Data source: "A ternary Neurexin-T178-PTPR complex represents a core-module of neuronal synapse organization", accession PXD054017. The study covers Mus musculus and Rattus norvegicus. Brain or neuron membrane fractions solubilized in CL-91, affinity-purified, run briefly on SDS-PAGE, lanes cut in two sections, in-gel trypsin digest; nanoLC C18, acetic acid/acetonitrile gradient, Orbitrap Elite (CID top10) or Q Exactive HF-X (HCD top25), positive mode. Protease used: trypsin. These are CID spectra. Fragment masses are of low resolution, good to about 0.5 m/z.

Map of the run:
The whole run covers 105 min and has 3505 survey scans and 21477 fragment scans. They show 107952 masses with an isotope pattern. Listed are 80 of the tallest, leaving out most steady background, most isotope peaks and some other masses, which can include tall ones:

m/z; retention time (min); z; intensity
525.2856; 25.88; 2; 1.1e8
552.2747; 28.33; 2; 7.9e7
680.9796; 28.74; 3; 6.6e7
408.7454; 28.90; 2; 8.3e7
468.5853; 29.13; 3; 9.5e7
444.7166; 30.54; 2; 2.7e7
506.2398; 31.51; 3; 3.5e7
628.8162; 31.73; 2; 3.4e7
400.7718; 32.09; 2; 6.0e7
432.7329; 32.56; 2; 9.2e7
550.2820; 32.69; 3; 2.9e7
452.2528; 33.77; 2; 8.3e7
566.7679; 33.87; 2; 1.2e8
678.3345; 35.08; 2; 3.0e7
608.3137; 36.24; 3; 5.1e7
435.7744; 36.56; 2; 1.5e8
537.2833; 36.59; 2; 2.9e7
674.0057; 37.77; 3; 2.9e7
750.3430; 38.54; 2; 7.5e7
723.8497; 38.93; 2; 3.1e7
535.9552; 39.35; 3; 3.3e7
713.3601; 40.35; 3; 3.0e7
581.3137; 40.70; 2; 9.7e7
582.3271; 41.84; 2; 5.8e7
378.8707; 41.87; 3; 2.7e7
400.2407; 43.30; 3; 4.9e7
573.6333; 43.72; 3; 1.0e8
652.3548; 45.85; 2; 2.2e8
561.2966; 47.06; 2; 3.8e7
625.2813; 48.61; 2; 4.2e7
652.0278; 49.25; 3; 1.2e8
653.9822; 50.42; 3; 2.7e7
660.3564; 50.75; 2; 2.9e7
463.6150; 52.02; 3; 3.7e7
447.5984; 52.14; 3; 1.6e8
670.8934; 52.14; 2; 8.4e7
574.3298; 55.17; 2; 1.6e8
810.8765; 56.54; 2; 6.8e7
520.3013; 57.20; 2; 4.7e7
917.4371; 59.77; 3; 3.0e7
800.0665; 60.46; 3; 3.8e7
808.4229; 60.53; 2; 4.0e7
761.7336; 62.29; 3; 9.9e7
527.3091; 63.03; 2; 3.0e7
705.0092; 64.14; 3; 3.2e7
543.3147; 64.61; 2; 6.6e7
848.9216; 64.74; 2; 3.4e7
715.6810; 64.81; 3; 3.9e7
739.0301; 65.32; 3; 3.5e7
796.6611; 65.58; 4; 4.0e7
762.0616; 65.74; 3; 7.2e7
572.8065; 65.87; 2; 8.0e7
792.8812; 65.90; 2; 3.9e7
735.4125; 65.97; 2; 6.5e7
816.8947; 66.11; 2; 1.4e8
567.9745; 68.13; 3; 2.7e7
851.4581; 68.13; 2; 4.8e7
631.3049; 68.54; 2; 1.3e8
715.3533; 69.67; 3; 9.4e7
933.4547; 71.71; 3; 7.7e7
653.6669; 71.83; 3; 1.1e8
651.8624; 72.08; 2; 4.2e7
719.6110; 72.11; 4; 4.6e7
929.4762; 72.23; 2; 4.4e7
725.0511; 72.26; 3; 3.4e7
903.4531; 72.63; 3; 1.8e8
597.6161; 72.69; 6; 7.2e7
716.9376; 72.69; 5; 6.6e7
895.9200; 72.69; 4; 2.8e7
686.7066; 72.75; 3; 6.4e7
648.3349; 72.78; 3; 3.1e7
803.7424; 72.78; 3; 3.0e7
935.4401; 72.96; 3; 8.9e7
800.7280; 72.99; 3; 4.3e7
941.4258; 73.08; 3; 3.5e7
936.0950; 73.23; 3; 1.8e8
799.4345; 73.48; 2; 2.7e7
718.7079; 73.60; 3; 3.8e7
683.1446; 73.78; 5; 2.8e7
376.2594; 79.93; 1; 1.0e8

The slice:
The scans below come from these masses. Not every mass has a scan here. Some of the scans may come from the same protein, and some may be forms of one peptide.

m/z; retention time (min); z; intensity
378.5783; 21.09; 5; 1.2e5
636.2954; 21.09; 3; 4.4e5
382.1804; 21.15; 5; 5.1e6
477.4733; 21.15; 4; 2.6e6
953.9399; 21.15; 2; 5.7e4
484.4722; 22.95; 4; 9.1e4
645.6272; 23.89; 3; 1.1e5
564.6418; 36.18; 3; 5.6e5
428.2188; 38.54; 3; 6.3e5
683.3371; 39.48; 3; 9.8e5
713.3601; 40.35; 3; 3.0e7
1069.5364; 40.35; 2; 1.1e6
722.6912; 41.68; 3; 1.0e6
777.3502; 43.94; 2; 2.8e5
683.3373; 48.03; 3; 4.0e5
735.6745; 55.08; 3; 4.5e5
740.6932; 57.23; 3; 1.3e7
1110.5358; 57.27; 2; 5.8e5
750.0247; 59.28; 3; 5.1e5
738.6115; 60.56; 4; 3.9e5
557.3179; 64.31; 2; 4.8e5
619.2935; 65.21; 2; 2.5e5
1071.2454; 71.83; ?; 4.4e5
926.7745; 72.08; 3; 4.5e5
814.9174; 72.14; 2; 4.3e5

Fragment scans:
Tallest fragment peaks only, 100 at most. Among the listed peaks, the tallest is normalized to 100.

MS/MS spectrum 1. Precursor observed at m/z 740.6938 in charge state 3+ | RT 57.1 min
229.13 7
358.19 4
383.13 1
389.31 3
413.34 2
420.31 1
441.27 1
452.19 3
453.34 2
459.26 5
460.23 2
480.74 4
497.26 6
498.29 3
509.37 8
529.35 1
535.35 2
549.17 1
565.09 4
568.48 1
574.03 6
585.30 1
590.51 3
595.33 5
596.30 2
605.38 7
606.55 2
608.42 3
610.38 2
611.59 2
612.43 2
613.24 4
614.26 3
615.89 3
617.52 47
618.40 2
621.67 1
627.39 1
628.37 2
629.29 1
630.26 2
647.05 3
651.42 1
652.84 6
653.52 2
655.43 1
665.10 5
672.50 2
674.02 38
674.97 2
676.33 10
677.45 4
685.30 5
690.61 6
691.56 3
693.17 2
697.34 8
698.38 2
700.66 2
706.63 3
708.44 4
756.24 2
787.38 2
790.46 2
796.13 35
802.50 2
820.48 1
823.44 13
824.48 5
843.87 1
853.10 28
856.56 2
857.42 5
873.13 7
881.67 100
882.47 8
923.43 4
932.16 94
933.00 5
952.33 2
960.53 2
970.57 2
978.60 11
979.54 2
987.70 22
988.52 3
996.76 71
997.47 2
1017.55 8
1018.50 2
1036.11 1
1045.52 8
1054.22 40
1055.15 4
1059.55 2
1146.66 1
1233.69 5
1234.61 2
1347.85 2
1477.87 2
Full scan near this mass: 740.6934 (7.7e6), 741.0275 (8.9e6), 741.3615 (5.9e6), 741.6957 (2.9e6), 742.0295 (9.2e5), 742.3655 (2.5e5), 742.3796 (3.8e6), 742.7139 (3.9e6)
First choice: LDETGNLMISEGHFASETIR [99%]
From: Spectrin alpha chain, non-erythrocytic 1 (Sptan1, P16546, Mus musculus)
Fragment matches: {"229.13": "b2", "358.19": "b3", "389.31": "y3", "459.26": "b4", "480.74": "y8²⁺", "509.37": "y9²⁺", "574.03": "y10²⁺", "605.38": "y5", "606.55": "y5 iso1", "613.24": "b6-NH3", "617.52": "y11²⁺", "674.02": "y12²⁺", "676.33": "y6", "677.45": "y6 iso1", "697.34": "y19-H2O³⁺ or y19-NH3³⁺", "796.13": "y14²⁺", "823.44": "y7", "824.48": "y7 iso1", "853.10": "y15²⁺", "857.42": "b8-NH3", "881.67": "y16²⁺", "932.16": "y17²⁺", "960.53": "y8", "970.57": "b9-NH3", "987.70": "y18-H2O²⁺ or b9", "996.76": "y18²⁺", "1017.55": "y9", "1018.50": "y9 iso1", "1054.22": "y19²⁺", "1233.69": "y11", "1234.61": "y11 iso1"}

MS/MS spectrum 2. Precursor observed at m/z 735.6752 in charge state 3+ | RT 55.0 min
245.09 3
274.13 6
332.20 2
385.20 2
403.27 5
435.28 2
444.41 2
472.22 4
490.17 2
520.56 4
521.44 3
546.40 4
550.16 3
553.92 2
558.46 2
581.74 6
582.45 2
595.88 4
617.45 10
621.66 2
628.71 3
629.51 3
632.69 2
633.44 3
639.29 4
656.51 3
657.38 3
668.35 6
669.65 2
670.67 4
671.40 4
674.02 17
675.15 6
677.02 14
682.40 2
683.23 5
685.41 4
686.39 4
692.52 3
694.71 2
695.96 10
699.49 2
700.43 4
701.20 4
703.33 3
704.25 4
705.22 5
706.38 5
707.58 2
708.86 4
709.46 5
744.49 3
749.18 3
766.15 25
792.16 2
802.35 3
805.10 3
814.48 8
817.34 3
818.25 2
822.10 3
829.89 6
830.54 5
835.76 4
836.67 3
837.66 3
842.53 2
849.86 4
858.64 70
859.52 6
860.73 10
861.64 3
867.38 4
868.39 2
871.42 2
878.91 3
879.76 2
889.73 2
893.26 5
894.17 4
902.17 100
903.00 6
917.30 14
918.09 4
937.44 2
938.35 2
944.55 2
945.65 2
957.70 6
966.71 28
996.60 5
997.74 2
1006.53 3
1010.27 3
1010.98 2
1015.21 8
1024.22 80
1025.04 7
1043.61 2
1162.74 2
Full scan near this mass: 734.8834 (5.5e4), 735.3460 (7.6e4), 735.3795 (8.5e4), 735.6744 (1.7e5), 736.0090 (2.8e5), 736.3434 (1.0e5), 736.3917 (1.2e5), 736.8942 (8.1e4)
First choice: SADESGQALLAASHYAS(fo)DEVR [60%]
From: Spectrin alpha chain, non-erythrocytic 1 (Sptan1, P16546, Mus musculus), if the peptide is right
Fragment matches: {"490.17": "b5", "617.45": "y11²⁺", "674.02": "y12²⁺", "677.02": "y19-H2O³⁺", "704.25": "y6", "766.15": "y14²⁺", "858.64": "y16²⁺", "867.38": "y7", "868.39": "y7 iso1", "902.17": "y17²⁺ or b18²⁺", "966.71": "y18²⁺ or b19²⁺", "1024.22": "y19²⁺", "1043.61": "b11"}

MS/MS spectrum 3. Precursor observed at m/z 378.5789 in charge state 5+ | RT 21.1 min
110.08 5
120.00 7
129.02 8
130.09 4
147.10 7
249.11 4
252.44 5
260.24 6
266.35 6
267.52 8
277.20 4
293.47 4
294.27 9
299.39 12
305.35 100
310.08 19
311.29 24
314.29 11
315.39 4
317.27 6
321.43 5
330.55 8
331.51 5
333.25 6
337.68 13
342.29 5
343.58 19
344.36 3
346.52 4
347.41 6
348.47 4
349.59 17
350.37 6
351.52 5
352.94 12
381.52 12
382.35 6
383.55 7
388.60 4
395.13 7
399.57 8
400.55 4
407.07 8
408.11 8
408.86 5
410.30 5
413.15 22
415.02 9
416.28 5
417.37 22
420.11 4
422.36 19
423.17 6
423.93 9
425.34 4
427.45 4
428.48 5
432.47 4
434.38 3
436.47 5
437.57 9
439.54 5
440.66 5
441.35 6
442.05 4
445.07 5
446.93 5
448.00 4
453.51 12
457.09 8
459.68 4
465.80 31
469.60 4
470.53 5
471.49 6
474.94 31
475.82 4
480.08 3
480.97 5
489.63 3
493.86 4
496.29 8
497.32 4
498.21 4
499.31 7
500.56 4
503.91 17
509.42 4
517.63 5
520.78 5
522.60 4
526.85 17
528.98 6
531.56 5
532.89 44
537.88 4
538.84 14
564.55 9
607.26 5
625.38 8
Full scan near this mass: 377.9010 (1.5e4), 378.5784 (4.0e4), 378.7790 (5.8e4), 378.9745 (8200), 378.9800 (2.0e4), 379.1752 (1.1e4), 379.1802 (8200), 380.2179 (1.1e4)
First choice: unassigned

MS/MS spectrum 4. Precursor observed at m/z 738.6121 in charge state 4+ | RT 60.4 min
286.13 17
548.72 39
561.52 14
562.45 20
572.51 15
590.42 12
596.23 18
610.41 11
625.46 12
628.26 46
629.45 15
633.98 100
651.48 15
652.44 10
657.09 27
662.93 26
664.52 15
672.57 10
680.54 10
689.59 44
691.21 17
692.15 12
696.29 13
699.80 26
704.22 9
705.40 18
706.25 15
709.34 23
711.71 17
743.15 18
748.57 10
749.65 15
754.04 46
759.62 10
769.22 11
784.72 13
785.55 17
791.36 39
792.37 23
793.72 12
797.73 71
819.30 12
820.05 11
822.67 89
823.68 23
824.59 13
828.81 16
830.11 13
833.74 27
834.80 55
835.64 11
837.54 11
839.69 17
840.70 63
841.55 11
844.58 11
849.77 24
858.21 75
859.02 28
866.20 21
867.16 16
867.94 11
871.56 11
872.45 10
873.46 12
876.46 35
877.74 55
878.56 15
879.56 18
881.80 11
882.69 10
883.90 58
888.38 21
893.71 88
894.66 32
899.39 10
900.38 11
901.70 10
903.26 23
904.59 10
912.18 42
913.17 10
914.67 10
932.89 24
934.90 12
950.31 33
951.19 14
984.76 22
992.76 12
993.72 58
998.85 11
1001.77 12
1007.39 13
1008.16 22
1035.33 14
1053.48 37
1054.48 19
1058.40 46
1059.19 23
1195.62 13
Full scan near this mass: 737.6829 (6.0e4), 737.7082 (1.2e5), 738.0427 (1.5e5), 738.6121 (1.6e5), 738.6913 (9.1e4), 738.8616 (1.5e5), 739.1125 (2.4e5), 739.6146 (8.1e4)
First choice: (fo)-KFEEFQTDLAAHEERVNEVSQFAAK [55%]; alternatively K(fo)FEEFQTDLAAHEERVNEVSQFAAK [25%]
The peaks do not settle the modification site.
From: Spectrin alpha chain, non-erythrocytic 1 (Sptan1, P16546, Mus musculus)
Fragment matches (first sequence): {"286.13": "b2-H2O", "548.72": "y14³⁺", "633.98": "y17³⁺", "651.48": "y6", "689.59": "y12²⁺", "709.34": "b5", "754.04": "y13²⁺", "797.73": "y21³⁺", "822.67": "y14²⁺", "840.70": "y22³⁺", "858.21": "y15²⁺", "879.56": "y8", "893.71": "y16²⁺", "912.18": "b23³⁺", "950.31": "y17²⁺", "993.72": "y9", "1053.48": "b8", "1054.48": "b8 iso1", "1058.40": "y19²⁺", "1195.62": "y21²⁺"}

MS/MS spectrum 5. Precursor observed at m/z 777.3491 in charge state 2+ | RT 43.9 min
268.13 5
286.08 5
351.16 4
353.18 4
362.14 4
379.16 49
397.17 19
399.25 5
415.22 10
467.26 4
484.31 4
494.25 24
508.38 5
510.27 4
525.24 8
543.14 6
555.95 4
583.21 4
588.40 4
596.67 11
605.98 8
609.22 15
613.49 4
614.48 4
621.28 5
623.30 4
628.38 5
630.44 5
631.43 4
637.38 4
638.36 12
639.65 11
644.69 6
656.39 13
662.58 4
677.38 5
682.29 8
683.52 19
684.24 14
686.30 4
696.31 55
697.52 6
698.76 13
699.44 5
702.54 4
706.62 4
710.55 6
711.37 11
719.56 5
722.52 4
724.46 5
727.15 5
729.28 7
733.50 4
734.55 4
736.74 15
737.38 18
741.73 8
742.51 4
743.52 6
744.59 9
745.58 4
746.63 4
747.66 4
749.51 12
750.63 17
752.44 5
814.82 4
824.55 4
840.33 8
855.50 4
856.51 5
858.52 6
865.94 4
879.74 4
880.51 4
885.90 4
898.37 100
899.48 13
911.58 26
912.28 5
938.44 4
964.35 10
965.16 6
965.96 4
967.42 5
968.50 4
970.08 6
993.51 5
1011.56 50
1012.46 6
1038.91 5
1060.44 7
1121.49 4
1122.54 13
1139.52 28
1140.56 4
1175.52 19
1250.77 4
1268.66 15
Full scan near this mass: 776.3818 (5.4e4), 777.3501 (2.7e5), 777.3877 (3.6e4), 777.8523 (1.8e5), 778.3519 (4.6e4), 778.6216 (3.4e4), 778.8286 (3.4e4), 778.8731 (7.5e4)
First choice: (fo)-EKEQLMASDDFGR [90%]
From: Spectrin alpha chain, non-erythrocytic 1 (Sptan1, P16546, Mus musculus)
Fragment matches: {"268.13": "b2-H2O", "286.08": "b2", "379.16": "y3", "397.17": "b3-H2O", "415.22": "b3", "494.25": "y4", "525.24": "b4-H2O", "609.22": "y5", "628.38": "a5", "638.36": "b5-H2O", "656.39": "b5", "696.31": "y6", "698.76": "y12²⁺", "840.33": "b7-H2O", "858.52": "b7", "898.37": "y8", "899.48": "y8 iso1", "993.51": "y9-H2O", "1011.56": "y9", "1012.46": "y9 iso1", "1060.44": "b9", "1121.49": "y10-H2O", "1122.54": "y10-NH3", "1139.52": "y10", "1140.56": "y10 iso1", "1175.52": "b10", "1268.66": "y11"}

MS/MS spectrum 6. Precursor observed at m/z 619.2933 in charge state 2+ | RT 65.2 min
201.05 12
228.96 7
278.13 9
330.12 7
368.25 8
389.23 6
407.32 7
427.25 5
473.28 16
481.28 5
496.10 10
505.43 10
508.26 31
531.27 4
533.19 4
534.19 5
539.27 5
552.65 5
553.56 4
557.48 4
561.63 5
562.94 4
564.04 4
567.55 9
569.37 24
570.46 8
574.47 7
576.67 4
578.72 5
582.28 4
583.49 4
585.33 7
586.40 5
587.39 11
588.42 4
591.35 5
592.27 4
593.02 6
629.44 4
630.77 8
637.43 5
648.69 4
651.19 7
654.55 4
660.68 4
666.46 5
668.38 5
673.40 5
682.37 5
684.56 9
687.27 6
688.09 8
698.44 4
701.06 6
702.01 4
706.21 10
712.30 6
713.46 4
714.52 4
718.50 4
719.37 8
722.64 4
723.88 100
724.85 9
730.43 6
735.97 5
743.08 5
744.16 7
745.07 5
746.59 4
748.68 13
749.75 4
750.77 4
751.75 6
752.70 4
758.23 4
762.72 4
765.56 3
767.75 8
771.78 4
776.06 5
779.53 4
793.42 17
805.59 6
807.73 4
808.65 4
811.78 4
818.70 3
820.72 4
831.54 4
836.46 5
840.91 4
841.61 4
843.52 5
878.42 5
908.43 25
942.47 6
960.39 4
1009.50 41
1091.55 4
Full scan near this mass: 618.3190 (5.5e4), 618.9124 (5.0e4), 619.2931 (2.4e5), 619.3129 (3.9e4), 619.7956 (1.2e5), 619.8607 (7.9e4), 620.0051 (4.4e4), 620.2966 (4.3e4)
First choice: DLTS(fo)WVTEMK [90%]
From: Spectrin alpha chain, non-erythrocytic 1 (Sptan1, P16546, Mus musculus)
Fragment matches: {"201.05": "a2", "278.13": "y2", "330.12": "b3", "389.23": "y3-H2O", "427.25": "b4-H2O", "505.43": "y8²⁺", "508.26": "y4", "712.30": "b6-H2O", "730.43": "b6", "793.42": "y6", "908.43": "y7", "942.47": "b8-H2O", "960.39": "b8", "1009.50": "y8", "1091.55": "b9"}

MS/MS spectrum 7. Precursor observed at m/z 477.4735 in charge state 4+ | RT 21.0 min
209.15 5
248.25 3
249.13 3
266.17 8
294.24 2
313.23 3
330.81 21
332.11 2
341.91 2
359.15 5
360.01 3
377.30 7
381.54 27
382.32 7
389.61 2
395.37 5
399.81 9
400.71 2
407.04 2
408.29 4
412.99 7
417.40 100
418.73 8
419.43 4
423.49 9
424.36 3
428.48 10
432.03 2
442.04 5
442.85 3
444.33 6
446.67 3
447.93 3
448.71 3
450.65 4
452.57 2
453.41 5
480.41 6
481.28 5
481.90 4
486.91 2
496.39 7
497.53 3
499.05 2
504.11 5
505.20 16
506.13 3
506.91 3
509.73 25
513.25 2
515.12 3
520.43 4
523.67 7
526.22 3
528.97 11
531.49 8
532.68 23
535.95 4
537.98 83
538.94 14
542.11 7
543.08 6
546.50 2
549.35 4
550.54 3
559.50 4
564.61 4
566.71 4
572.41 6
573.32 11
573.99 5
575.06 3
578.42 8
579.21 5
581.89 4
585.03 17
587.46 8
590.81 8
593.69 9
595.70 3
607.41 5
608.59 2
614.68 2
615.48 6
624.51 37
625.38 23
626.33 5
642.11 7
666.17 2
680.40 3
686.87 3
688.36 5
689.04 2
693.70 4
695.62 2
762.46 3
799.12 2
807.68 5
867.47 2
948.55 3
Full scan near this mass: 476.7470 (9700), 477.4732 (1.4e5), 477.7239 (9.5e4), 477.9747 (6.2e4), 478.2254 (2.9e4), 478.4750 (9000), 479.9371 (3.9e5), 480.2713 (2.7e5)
First choice: HQEHKGEIDAHEDSFK [99%]
From: Spectrin alpha chain, non-erythrocytic 1 (Sptan1, P16546, Mus musculus)
Fragment matches: {"330.81": "b5²⁺", "381.54": "y3", "395.37": "b3", "417.40": "y7²⁺", "428.48": "b11³⁺", "496.39": "y4", "505.20": "y13³⁺", "509.73": "b13³⁺", "528.97": "b9-H2O²⁺", "531.49": "y9²⁺", "537.98": "b9²⁺", "573.32": "b10²⁺", "624.51": "y11²⁺", "762.46": "y6", "948.55": "y8"}

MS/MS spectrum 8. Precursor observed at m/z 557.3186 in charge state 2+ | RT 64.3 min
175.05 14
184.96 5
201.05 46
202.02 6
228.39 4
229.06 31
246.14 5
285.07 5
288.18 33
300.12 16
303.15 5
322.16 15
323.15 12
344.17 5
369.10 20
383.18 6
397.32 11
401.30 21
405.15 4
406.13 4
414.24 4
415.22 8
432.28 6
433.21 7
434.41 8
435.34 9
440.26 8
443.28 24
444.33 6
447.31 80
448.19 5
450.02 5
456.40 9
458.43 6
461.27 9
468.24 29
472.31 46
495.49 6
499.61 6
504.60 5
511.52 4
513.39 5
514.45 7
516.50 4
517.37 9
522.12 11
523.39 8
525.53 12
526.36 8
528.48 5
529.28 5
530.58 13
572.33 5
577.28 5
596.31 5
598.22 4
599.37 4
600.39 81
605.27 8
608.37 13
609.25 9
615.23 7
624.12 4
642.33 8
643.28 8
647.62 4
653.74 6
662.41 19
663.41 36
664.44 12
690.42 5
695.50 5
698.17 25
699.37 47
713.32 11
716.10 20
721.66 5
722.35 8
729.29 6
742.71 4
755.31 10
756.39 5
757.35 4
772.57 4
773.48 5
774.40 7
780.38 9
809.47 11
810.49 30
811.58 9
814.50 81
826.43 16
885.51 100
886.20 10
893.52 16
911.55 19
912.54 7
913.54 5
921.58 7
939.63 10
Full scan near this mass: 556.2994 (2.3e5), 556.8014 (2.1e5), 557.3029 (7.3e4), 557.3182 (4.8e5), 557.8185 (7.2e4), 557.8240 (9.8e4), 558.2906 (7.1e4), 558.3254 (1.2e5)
First choice: DLAS(fo)VQALLR [90%]
From: Spectrin alpha chain, non-erythrocytic 1 (Sptan1, P16546, Mus musculus)
Fragment matches: {"175.05": "y1", "201.05": "a2", "229.06": "b2", "288.18": "y2", "300.12": "b3", "401.30": "y3", "415.22": "b4", "443.28": "y8²⁺", "472.31": "y4", "600.39": "y5", "642.33": "b6", "699.37": "y6", "713.32": "b7", "809.47": "b8-NH3", "814.50": "y7", "826.43": "b8", "885.51": "y8", "911.55": "a9", "921.58": "b9-H2O", "939.63": "b9"}

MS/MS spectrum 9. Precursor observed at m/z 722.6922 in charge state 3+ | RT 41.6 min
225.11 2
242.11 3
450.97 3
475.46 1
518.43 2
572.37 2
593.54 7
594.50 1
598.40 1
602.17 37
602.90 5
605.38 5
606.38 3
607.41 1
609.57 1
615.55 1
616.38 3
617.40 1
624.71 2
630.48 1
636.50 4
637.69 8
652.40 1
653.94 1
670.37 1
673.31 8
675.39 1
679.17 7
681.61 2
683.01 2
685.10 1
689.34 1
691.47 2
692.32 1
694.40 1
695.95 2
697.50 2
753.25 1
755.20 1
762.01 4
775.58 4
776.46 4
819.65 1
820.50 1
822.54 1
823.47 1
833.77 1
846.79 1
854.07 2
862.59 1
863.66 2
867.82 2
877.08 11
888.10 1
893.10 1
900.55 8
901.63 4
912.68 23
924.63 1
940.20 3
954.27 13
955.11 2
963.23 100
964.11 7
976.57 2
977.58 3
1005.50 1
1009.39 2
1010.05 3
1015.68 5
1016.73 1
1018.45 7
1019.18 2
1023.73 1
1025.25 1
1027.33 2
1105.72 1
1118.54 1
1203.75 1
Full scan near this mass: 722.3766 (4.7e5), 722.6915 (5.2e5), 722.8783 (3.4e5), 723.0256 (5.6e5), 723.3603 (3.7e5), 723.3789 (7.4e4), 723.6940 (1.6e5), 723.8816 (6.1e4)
First choice: LQTAS(fo)DESYKDPTNIQLSK [60%]; alternatively LQTASDES(fo)YKDPTNIQLSK [20%]
The peaks do not settle the modification site.
From: a variant or close relative of Spectrin alpha chain, non-erythrocytic 1 (Sptan1, P16546, Mus musculus), if the peptide is right
Fragment matches (first sequence): {"242.11": "b2", "450.97": "y8²⁺", "673.31": "b12-H2O²⁺", "762.01": "y13²⁺", "877.08": "y15²⁺", "900.55": "y8", "901.63": "y8 iso1", "912.68": "y16²⁺", "954.27": "y17-H2O²⁺", "963.23": "y17²⁺", "1015.68": "y9", "1016.73": "y9 iso1", "1027.33": "y18²⁺"}

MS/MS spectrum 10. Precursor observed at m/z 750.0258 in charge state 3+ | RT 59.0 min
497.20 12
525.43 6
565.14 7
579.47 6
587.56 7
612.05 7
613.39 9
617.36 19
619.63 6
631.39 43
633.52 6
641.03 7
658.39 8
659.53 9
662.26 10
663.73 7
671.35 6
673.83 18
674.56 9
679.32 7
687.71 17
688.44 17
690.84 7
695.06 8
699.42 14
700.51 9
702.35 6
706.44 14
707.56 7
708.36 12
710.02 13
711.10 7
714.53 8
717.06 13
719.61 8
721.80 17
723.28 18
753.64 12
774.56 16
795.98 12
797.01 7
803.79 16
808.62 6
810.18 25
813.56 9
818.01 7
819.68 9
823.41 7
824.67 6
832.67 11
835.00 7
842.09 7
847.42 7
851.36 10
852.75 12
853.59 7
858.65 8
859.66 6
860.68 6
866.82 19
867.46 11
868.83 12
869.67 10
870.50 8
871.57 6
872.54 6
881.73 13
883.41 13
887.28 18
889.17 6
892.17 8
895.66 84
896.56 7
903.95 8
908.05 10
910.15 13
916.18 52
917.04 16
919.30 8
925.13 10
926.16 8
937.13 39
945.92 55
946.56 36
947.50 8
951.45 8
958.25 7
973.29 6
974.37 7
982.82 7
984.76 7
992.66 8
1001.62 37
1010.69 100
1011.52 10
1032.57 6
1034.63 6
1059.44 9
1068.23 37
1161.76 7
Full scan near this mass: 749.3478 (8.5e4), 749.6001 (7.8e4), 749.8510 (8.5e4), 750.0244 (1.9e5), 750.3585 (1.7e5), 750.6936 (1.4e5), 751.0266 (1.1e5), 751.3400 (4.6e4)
First choice: LDETGNLMISEGHFASET(fo)IR [45%]; alternatively LDETGNLMISEGHFAS(fo)ETIR [35%]
The peaks do not settle the modification site.
From: Spectrin alpha chain, non-erythrocytic 1 (Sptan1, P16546, Mus musculus), if the peptide is right
Fragment matches (first sequence): {"699.42": "b13²⁺", "753.64": "y13²⁺", "810.18": "y14²⁺", "851.36": "y7", "895.66": "y16²⁺", "916.18": "b17²⁺", "937.13": "y17-H2O²⁺", "945.92": "y17²⁺", "1001.62": "y18-H2O²⁺", "1010.69": "y18²⁺", "1068.23": "y19²⁺"}

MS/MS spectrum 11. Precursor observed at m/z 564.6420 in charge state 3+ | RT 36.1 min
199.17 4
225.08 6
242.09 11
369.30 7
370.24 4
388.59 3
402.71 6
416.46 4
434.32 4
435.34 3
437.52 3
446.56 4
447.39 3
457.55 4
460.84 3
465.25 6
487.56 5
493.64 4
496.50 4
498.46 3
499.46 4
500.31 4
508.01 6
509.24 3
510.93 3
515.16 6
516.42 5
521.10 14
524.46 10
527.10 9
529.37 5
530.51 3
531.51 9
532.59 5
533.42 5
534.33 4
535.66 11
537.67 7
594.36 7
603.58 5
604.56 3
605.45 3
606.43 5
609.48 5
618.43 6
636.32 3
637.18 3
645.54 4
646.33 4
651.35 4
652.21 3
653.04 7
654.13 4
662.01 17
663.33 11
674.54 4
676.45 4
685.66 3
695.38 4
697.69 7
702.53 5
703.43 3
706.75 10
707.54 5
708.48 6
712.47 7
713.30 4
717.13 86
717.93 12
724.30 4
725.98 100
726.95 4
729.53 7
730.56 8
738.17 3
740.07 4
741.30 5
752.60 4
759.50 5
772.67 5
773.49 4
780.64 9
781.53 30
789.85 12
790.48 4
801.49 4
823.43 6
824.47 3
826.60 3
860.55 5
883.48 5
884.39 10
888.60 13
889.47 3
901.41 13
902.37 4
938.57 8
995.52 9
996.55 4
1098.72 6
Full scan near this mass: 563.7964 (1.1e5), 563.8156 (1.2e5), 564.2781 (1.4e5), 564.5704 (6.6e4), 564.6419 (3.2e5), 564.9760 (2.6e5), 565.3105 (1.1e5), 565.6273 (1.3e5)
First choice: LQQSHPLSAS(fo)QIQVK [60%]; alternatively LQQSHPLS(fo)ASQIQVK [25%]
The peaks do not settle the modification site.
From: Spectrin alpha chain, non-erythrocytic 1 (Sptan1, P16546, Mus musculus)
Fragment matches (first sequence): {"242.09": "b2", "487.56": "y4", "527.10": "y14³⁺", "662.01": "y12²⁺", "717.13": "y13-H2O²⁺", "725.98": "y13²⁺", "730.56": "y6", "789.85": "y14²⁺", "801.49": "y7", "888.60": "y8", "889.47": "y8 iso1", "1098.72": "y10"}

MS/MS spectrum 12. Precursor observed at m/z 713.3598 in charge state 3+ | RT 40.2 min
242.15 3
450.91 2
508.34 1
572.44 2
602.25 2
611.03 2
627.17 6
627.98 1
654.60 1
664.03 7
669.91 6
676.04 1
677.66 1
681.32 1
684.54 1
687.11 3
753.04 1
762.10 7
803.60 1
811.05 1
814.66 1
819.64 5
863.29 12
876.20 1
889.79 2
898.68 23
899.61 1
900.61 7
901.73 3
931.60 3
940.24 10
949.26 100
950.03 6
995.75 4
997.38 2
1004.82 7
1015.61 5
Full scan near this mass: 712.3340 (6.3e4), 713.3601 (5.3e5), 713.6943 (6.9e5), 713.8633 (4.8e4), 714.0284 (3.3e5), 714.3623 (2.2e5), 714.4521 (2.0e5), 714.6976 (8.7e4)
First choice: LQTASDESYKDPTNIQLSK [99%]
From: a variant or close relative of Spectrin alpha chain, non-erythrocytic 1 (Sptan1, P16546, Mus musculus)
Fragment matches: {"242.15": "b2", "450.91": "y8²⁺", "762.10": "y13²⁺", "819.64": "y14²⁺", "863.29": "y15²⁺", "898.68": "y16²⁺", "900.61": "y8", "901.73": "y8 iso1", "940.24": "y17-H2O²⁺", "949.26": "y17²⁺", "995.75": "b9", "1015.61": "y9"}

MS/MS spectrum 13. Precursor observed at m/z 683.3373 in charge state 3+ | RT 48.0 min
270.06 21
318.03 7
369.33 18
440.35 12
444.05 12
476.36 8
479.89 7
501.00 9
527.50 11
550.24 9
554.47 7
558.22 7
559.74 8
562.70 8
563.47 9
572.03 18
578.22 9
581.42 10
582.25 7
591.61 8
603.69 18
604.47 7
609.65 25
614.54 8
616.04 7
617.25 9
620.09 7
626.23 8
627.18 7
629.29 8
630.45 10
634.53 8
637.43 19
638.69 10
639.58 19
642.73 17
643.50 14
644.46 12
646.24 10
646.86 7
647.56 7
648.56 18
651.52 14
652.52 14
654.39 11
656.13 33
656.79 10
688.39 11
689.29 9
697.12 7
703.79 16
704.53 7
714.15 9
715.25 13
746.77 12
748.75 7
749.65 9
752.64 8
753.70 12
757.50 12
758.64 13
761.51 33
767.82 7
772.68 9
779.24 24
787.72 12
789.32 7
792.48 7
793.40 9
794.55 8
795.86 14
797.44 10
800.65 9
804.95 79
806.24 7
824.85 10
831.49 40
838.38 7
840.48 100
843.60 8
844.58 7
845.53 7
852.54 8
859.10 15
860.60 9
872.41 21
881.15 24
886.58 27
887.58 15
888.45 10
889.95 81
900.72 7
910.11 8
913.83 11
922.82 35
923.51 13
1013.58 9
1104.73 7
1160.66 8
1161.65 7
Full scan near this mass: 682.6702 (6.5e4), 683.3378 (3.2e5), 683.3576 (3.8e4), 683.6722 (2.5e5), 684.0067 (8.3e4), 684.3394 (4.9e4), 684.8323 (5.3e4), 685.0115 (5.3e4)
First choice: (fo)-LQVASDENYKDPTNLQGK [80%]
From: Spectrin alpha chain, non-erythrocytic 1 (Sptan1, P16546, Mus musculus), if the peptide is right
Fragment matches: {"270.06": "b2", "369.33": "b3", "440.35": "b4", "501.00": "y9²⁺", "527.50": "b5", "639.58": "y11²⁺", "646.24": "b11²⁺", "703.79": "y12²⁺", "757.50": "y7", "761.51": "y13²⁺", "804.95": "y14²⁺", "831.49": "y15-H2O²⁺", "840.48": "y15²⁺", "859.10": "b15²⁺", "872.41": "y8", "889.95": "y16²⁺", "922.82": "b16²⁺"}

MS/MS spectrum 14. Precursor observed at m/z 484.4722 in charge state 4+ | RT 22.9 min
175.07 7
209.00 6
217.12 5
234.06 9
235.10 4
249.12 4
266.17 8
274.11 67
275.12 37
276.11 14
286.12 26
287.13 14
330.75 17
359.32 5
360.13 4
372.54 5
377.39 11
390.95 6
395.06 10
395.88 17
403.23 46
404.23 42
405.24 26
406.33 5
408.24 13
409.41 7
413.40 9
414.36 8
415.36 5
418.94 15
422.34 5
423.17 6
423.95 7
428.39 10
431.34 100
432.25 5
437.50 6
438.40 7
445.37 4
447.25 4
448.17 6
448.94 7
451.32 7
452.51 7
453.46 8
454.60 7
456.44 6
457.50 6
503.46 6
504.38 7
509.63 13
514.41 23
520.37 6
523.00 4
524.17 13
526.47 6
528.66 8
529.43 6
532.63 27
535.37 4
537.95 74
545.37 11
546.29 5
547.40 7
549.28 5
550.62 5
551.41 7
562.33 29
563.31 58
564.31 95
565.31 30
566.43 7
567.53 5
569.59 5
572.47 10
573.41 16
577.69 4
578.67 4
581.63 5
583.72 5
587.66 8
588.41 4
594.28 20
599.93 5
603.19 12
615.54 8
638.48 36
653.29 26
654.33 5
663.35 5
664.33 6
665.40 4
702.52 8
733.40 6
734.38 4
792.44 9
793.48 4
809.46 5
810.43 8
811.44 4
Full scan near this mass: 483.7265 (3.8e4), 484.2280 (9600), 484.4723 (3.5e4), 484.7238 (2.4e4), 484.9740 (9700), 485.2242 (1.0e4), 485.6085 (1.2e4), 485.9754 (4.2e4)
First choice: none found

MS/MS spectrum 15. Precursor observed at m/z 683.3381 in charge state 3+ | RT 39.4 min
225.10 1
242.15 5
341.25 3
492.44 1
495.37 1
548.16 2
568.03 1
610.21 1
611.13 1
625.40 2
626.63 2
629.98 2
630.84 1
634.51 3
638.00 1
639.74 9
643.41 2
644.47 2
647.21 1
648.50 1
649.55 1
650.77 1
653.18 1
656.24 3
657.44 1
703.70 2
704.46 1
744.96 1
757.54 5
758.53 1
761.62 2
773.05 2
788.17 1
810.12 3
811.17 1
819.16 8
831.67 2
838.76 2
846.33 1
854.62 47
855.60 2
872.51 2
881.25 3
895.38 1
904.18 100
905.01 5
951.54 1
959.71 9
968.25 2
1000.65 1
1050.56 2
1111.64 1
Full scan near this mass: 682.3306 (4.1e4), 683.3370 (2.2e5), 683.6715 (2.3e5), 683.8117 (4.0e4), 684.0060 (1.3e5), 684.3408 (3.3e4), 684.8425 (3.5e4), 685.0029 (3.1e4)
First choice: LQVAS(fo)DENYKDPTNLQGK [90%]
From: Spectrin alpha chain, non-erythrocytic 1 (Sptan1, P16546, Mus musculus)
Fragment matches: {"242.15": "b2", "341.25": "b3", "639.74": "y11²⁺", "757.54": "y7", "758.53": "y7 iso1", "761.62": "y13²⁺", "810.12": "y14-H2O²⁺", "819.16": "y14²⁺", "854.62": "y15²⁺", "872.51": "y8", "904.18": "y16²⁺", "968.25": "y17²⁺"}

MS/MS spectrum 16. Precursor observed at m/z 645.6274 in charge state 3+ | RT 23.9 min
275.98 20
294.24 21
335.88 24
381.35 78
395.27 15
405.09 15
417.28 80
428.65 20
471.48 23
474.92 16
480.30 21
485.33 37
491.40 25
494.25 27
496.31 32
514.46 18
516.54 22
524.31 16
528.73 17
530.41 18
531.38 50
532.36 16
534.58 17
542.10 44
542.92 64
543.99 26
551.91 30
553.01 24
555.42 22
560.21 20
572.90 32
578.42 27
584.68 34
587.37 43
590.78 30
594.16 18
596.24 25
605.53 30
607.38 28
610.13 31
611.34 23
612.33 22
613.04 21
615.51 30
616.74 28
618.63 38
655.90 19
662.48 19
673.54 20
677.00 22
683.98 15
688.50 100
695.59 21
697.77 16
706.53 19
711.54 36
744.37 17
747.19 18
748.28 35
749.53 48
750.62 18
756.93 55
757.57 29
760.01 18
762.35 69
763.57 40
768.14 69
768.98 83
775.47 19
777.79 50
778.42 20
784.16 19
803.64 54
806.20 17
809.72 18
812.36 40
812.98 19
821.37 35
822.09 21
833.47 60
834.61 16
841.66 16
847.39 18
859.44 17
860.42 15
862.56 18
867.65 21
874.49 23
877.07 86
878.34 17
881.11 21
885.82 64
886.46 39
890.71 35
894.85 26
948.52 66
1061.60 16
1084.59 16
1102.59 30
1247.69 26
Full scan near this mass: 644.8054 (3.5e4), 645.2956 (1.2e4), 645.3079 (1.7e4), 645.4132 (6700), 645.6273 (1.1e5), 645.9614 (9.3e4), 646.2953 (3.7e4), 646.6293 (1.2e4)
Relative to scan 7, this peptide measures about 28.00 Da heavier. Shared peaks include that scan's y3, y4, y6, y8 and y9²⁺. Shifted by that mass, divided by the ion's charge: scan 7's b9²⁺ to 551.91, b10²⁺ to 587.37.
First choice: (fo)-HQEHKGEIDAHEDSFK [80%]
From: Spectrin alpha chain, non-erythrocytic 1 (Sptan1, P16546, Mus musculus), if the peptide is right
Fragment matches: {"294.24": "y2 or b2", "381.35": "y3", "395.27": "a3", "474.92": "y8²⁺", "494.25": "b8²⁺", "496.31": "y4", "531.38": "y9²⁺", "551.91": "b9²⁺", "587.37": "b10²⁺", "590.78": "y15³⁺", "607.38": "y5-H2O", "655.90": "b11²⁺", "688.50": "y12²⁺ or b5", "756.93": "y13²⁺", "762.35": "y6", "777.79": "b13²⁺", "821.37": "b14²⁺ or y14²⁺", "833.47": "y7", "834.61": "y7 iso1", "874.49": "b7", "885.82": "y15²⁺", "948.52": "y8", "1061.60": "y9", "1084.59": "b9-H2O", "1102.59": "b9", "1247.69": "y11"}

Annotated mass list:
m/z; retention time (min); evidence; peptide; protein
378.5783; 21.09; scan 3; unassigned; -
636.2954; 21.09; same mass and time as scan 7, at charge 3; HQEHKGEIDAHEDSFK; Sptan1
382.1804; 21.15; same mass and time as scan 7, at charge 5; HQEHKGEIDAHEDSFK; Sptan1
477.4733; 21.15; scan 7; HQEHKGEIDAHEDSFK; Sptan1
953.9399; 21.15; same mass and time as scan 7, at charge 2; HQEHKGEIDAHEDSFK; Sptan1
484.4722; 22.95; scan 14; unassigned; -
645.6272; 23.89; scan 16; (fo)-HQEHKGEIDAHEDSFK (uncertain); Sptan1, if the peptide is right
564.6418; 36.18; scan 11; LQQSHPLSAS(fo)QIQVK (site uncertain); Sptan1
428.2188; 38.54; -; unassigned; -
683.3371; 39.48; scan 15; LQVAS(fo)DENYKDPTNLQGK; Sptan1
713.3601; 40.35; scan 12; LQTASDESYKDPTNIQLSK; a variant or close relative of Sptan1
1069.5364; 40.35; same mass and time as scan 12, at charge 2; LQTASDESYKDPTNIQLSK; a variant or close relative of Sptan1
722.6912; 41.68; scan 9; LQTAS(fo)DESYKDPTNIQLSK (uncertain); a variant or close relative of Sptan1, if the peptide is right
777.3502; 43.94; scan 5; (fo)-EKEQLMASDDFGR; Sptan1
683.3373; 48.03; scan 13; (fo)-LQVASDENYKDPTNLQGK (uncertain); Sptan1, if the peptide is right
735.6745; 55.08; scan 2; SADESGQALLAASHYAS(fo)DEVR (uncertain); Sptan1, if the peptide is right
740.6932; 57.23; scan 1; LDETGNLMISEGHFASETIR; Sptan1
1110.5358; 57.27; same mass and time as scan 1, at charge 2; LDETGNLMISEGHFASETIR; Sptan1
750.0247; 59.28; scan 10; LDETGNLMISEGHFASET(fo)IR (only a guess); Sptan1, if the peptide is right
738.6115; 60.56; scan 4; (fo)-KFEEFQTDLAAHEERVNEVSQFAAK (site uncertain); Sptan1
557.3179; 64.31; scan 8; DLAS(fo)VQALLR; Sptan1
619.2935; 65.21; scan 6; DLTS(fo)WVTEMK; Sptan1
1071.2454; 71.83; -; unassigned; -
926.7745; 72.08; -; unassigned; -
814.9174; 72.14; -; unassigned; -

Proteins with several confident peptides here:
- Scans 1, 4, 5, 6, 7, 8, 11, 12 and 15: 9 peptides of Spectrin alpha chain, non-erythrocytic 1 (Sptan1, P16546, Mus musculus) or of its close relatives. Scans 2, 9, 10, 13 and 16 may belong here too.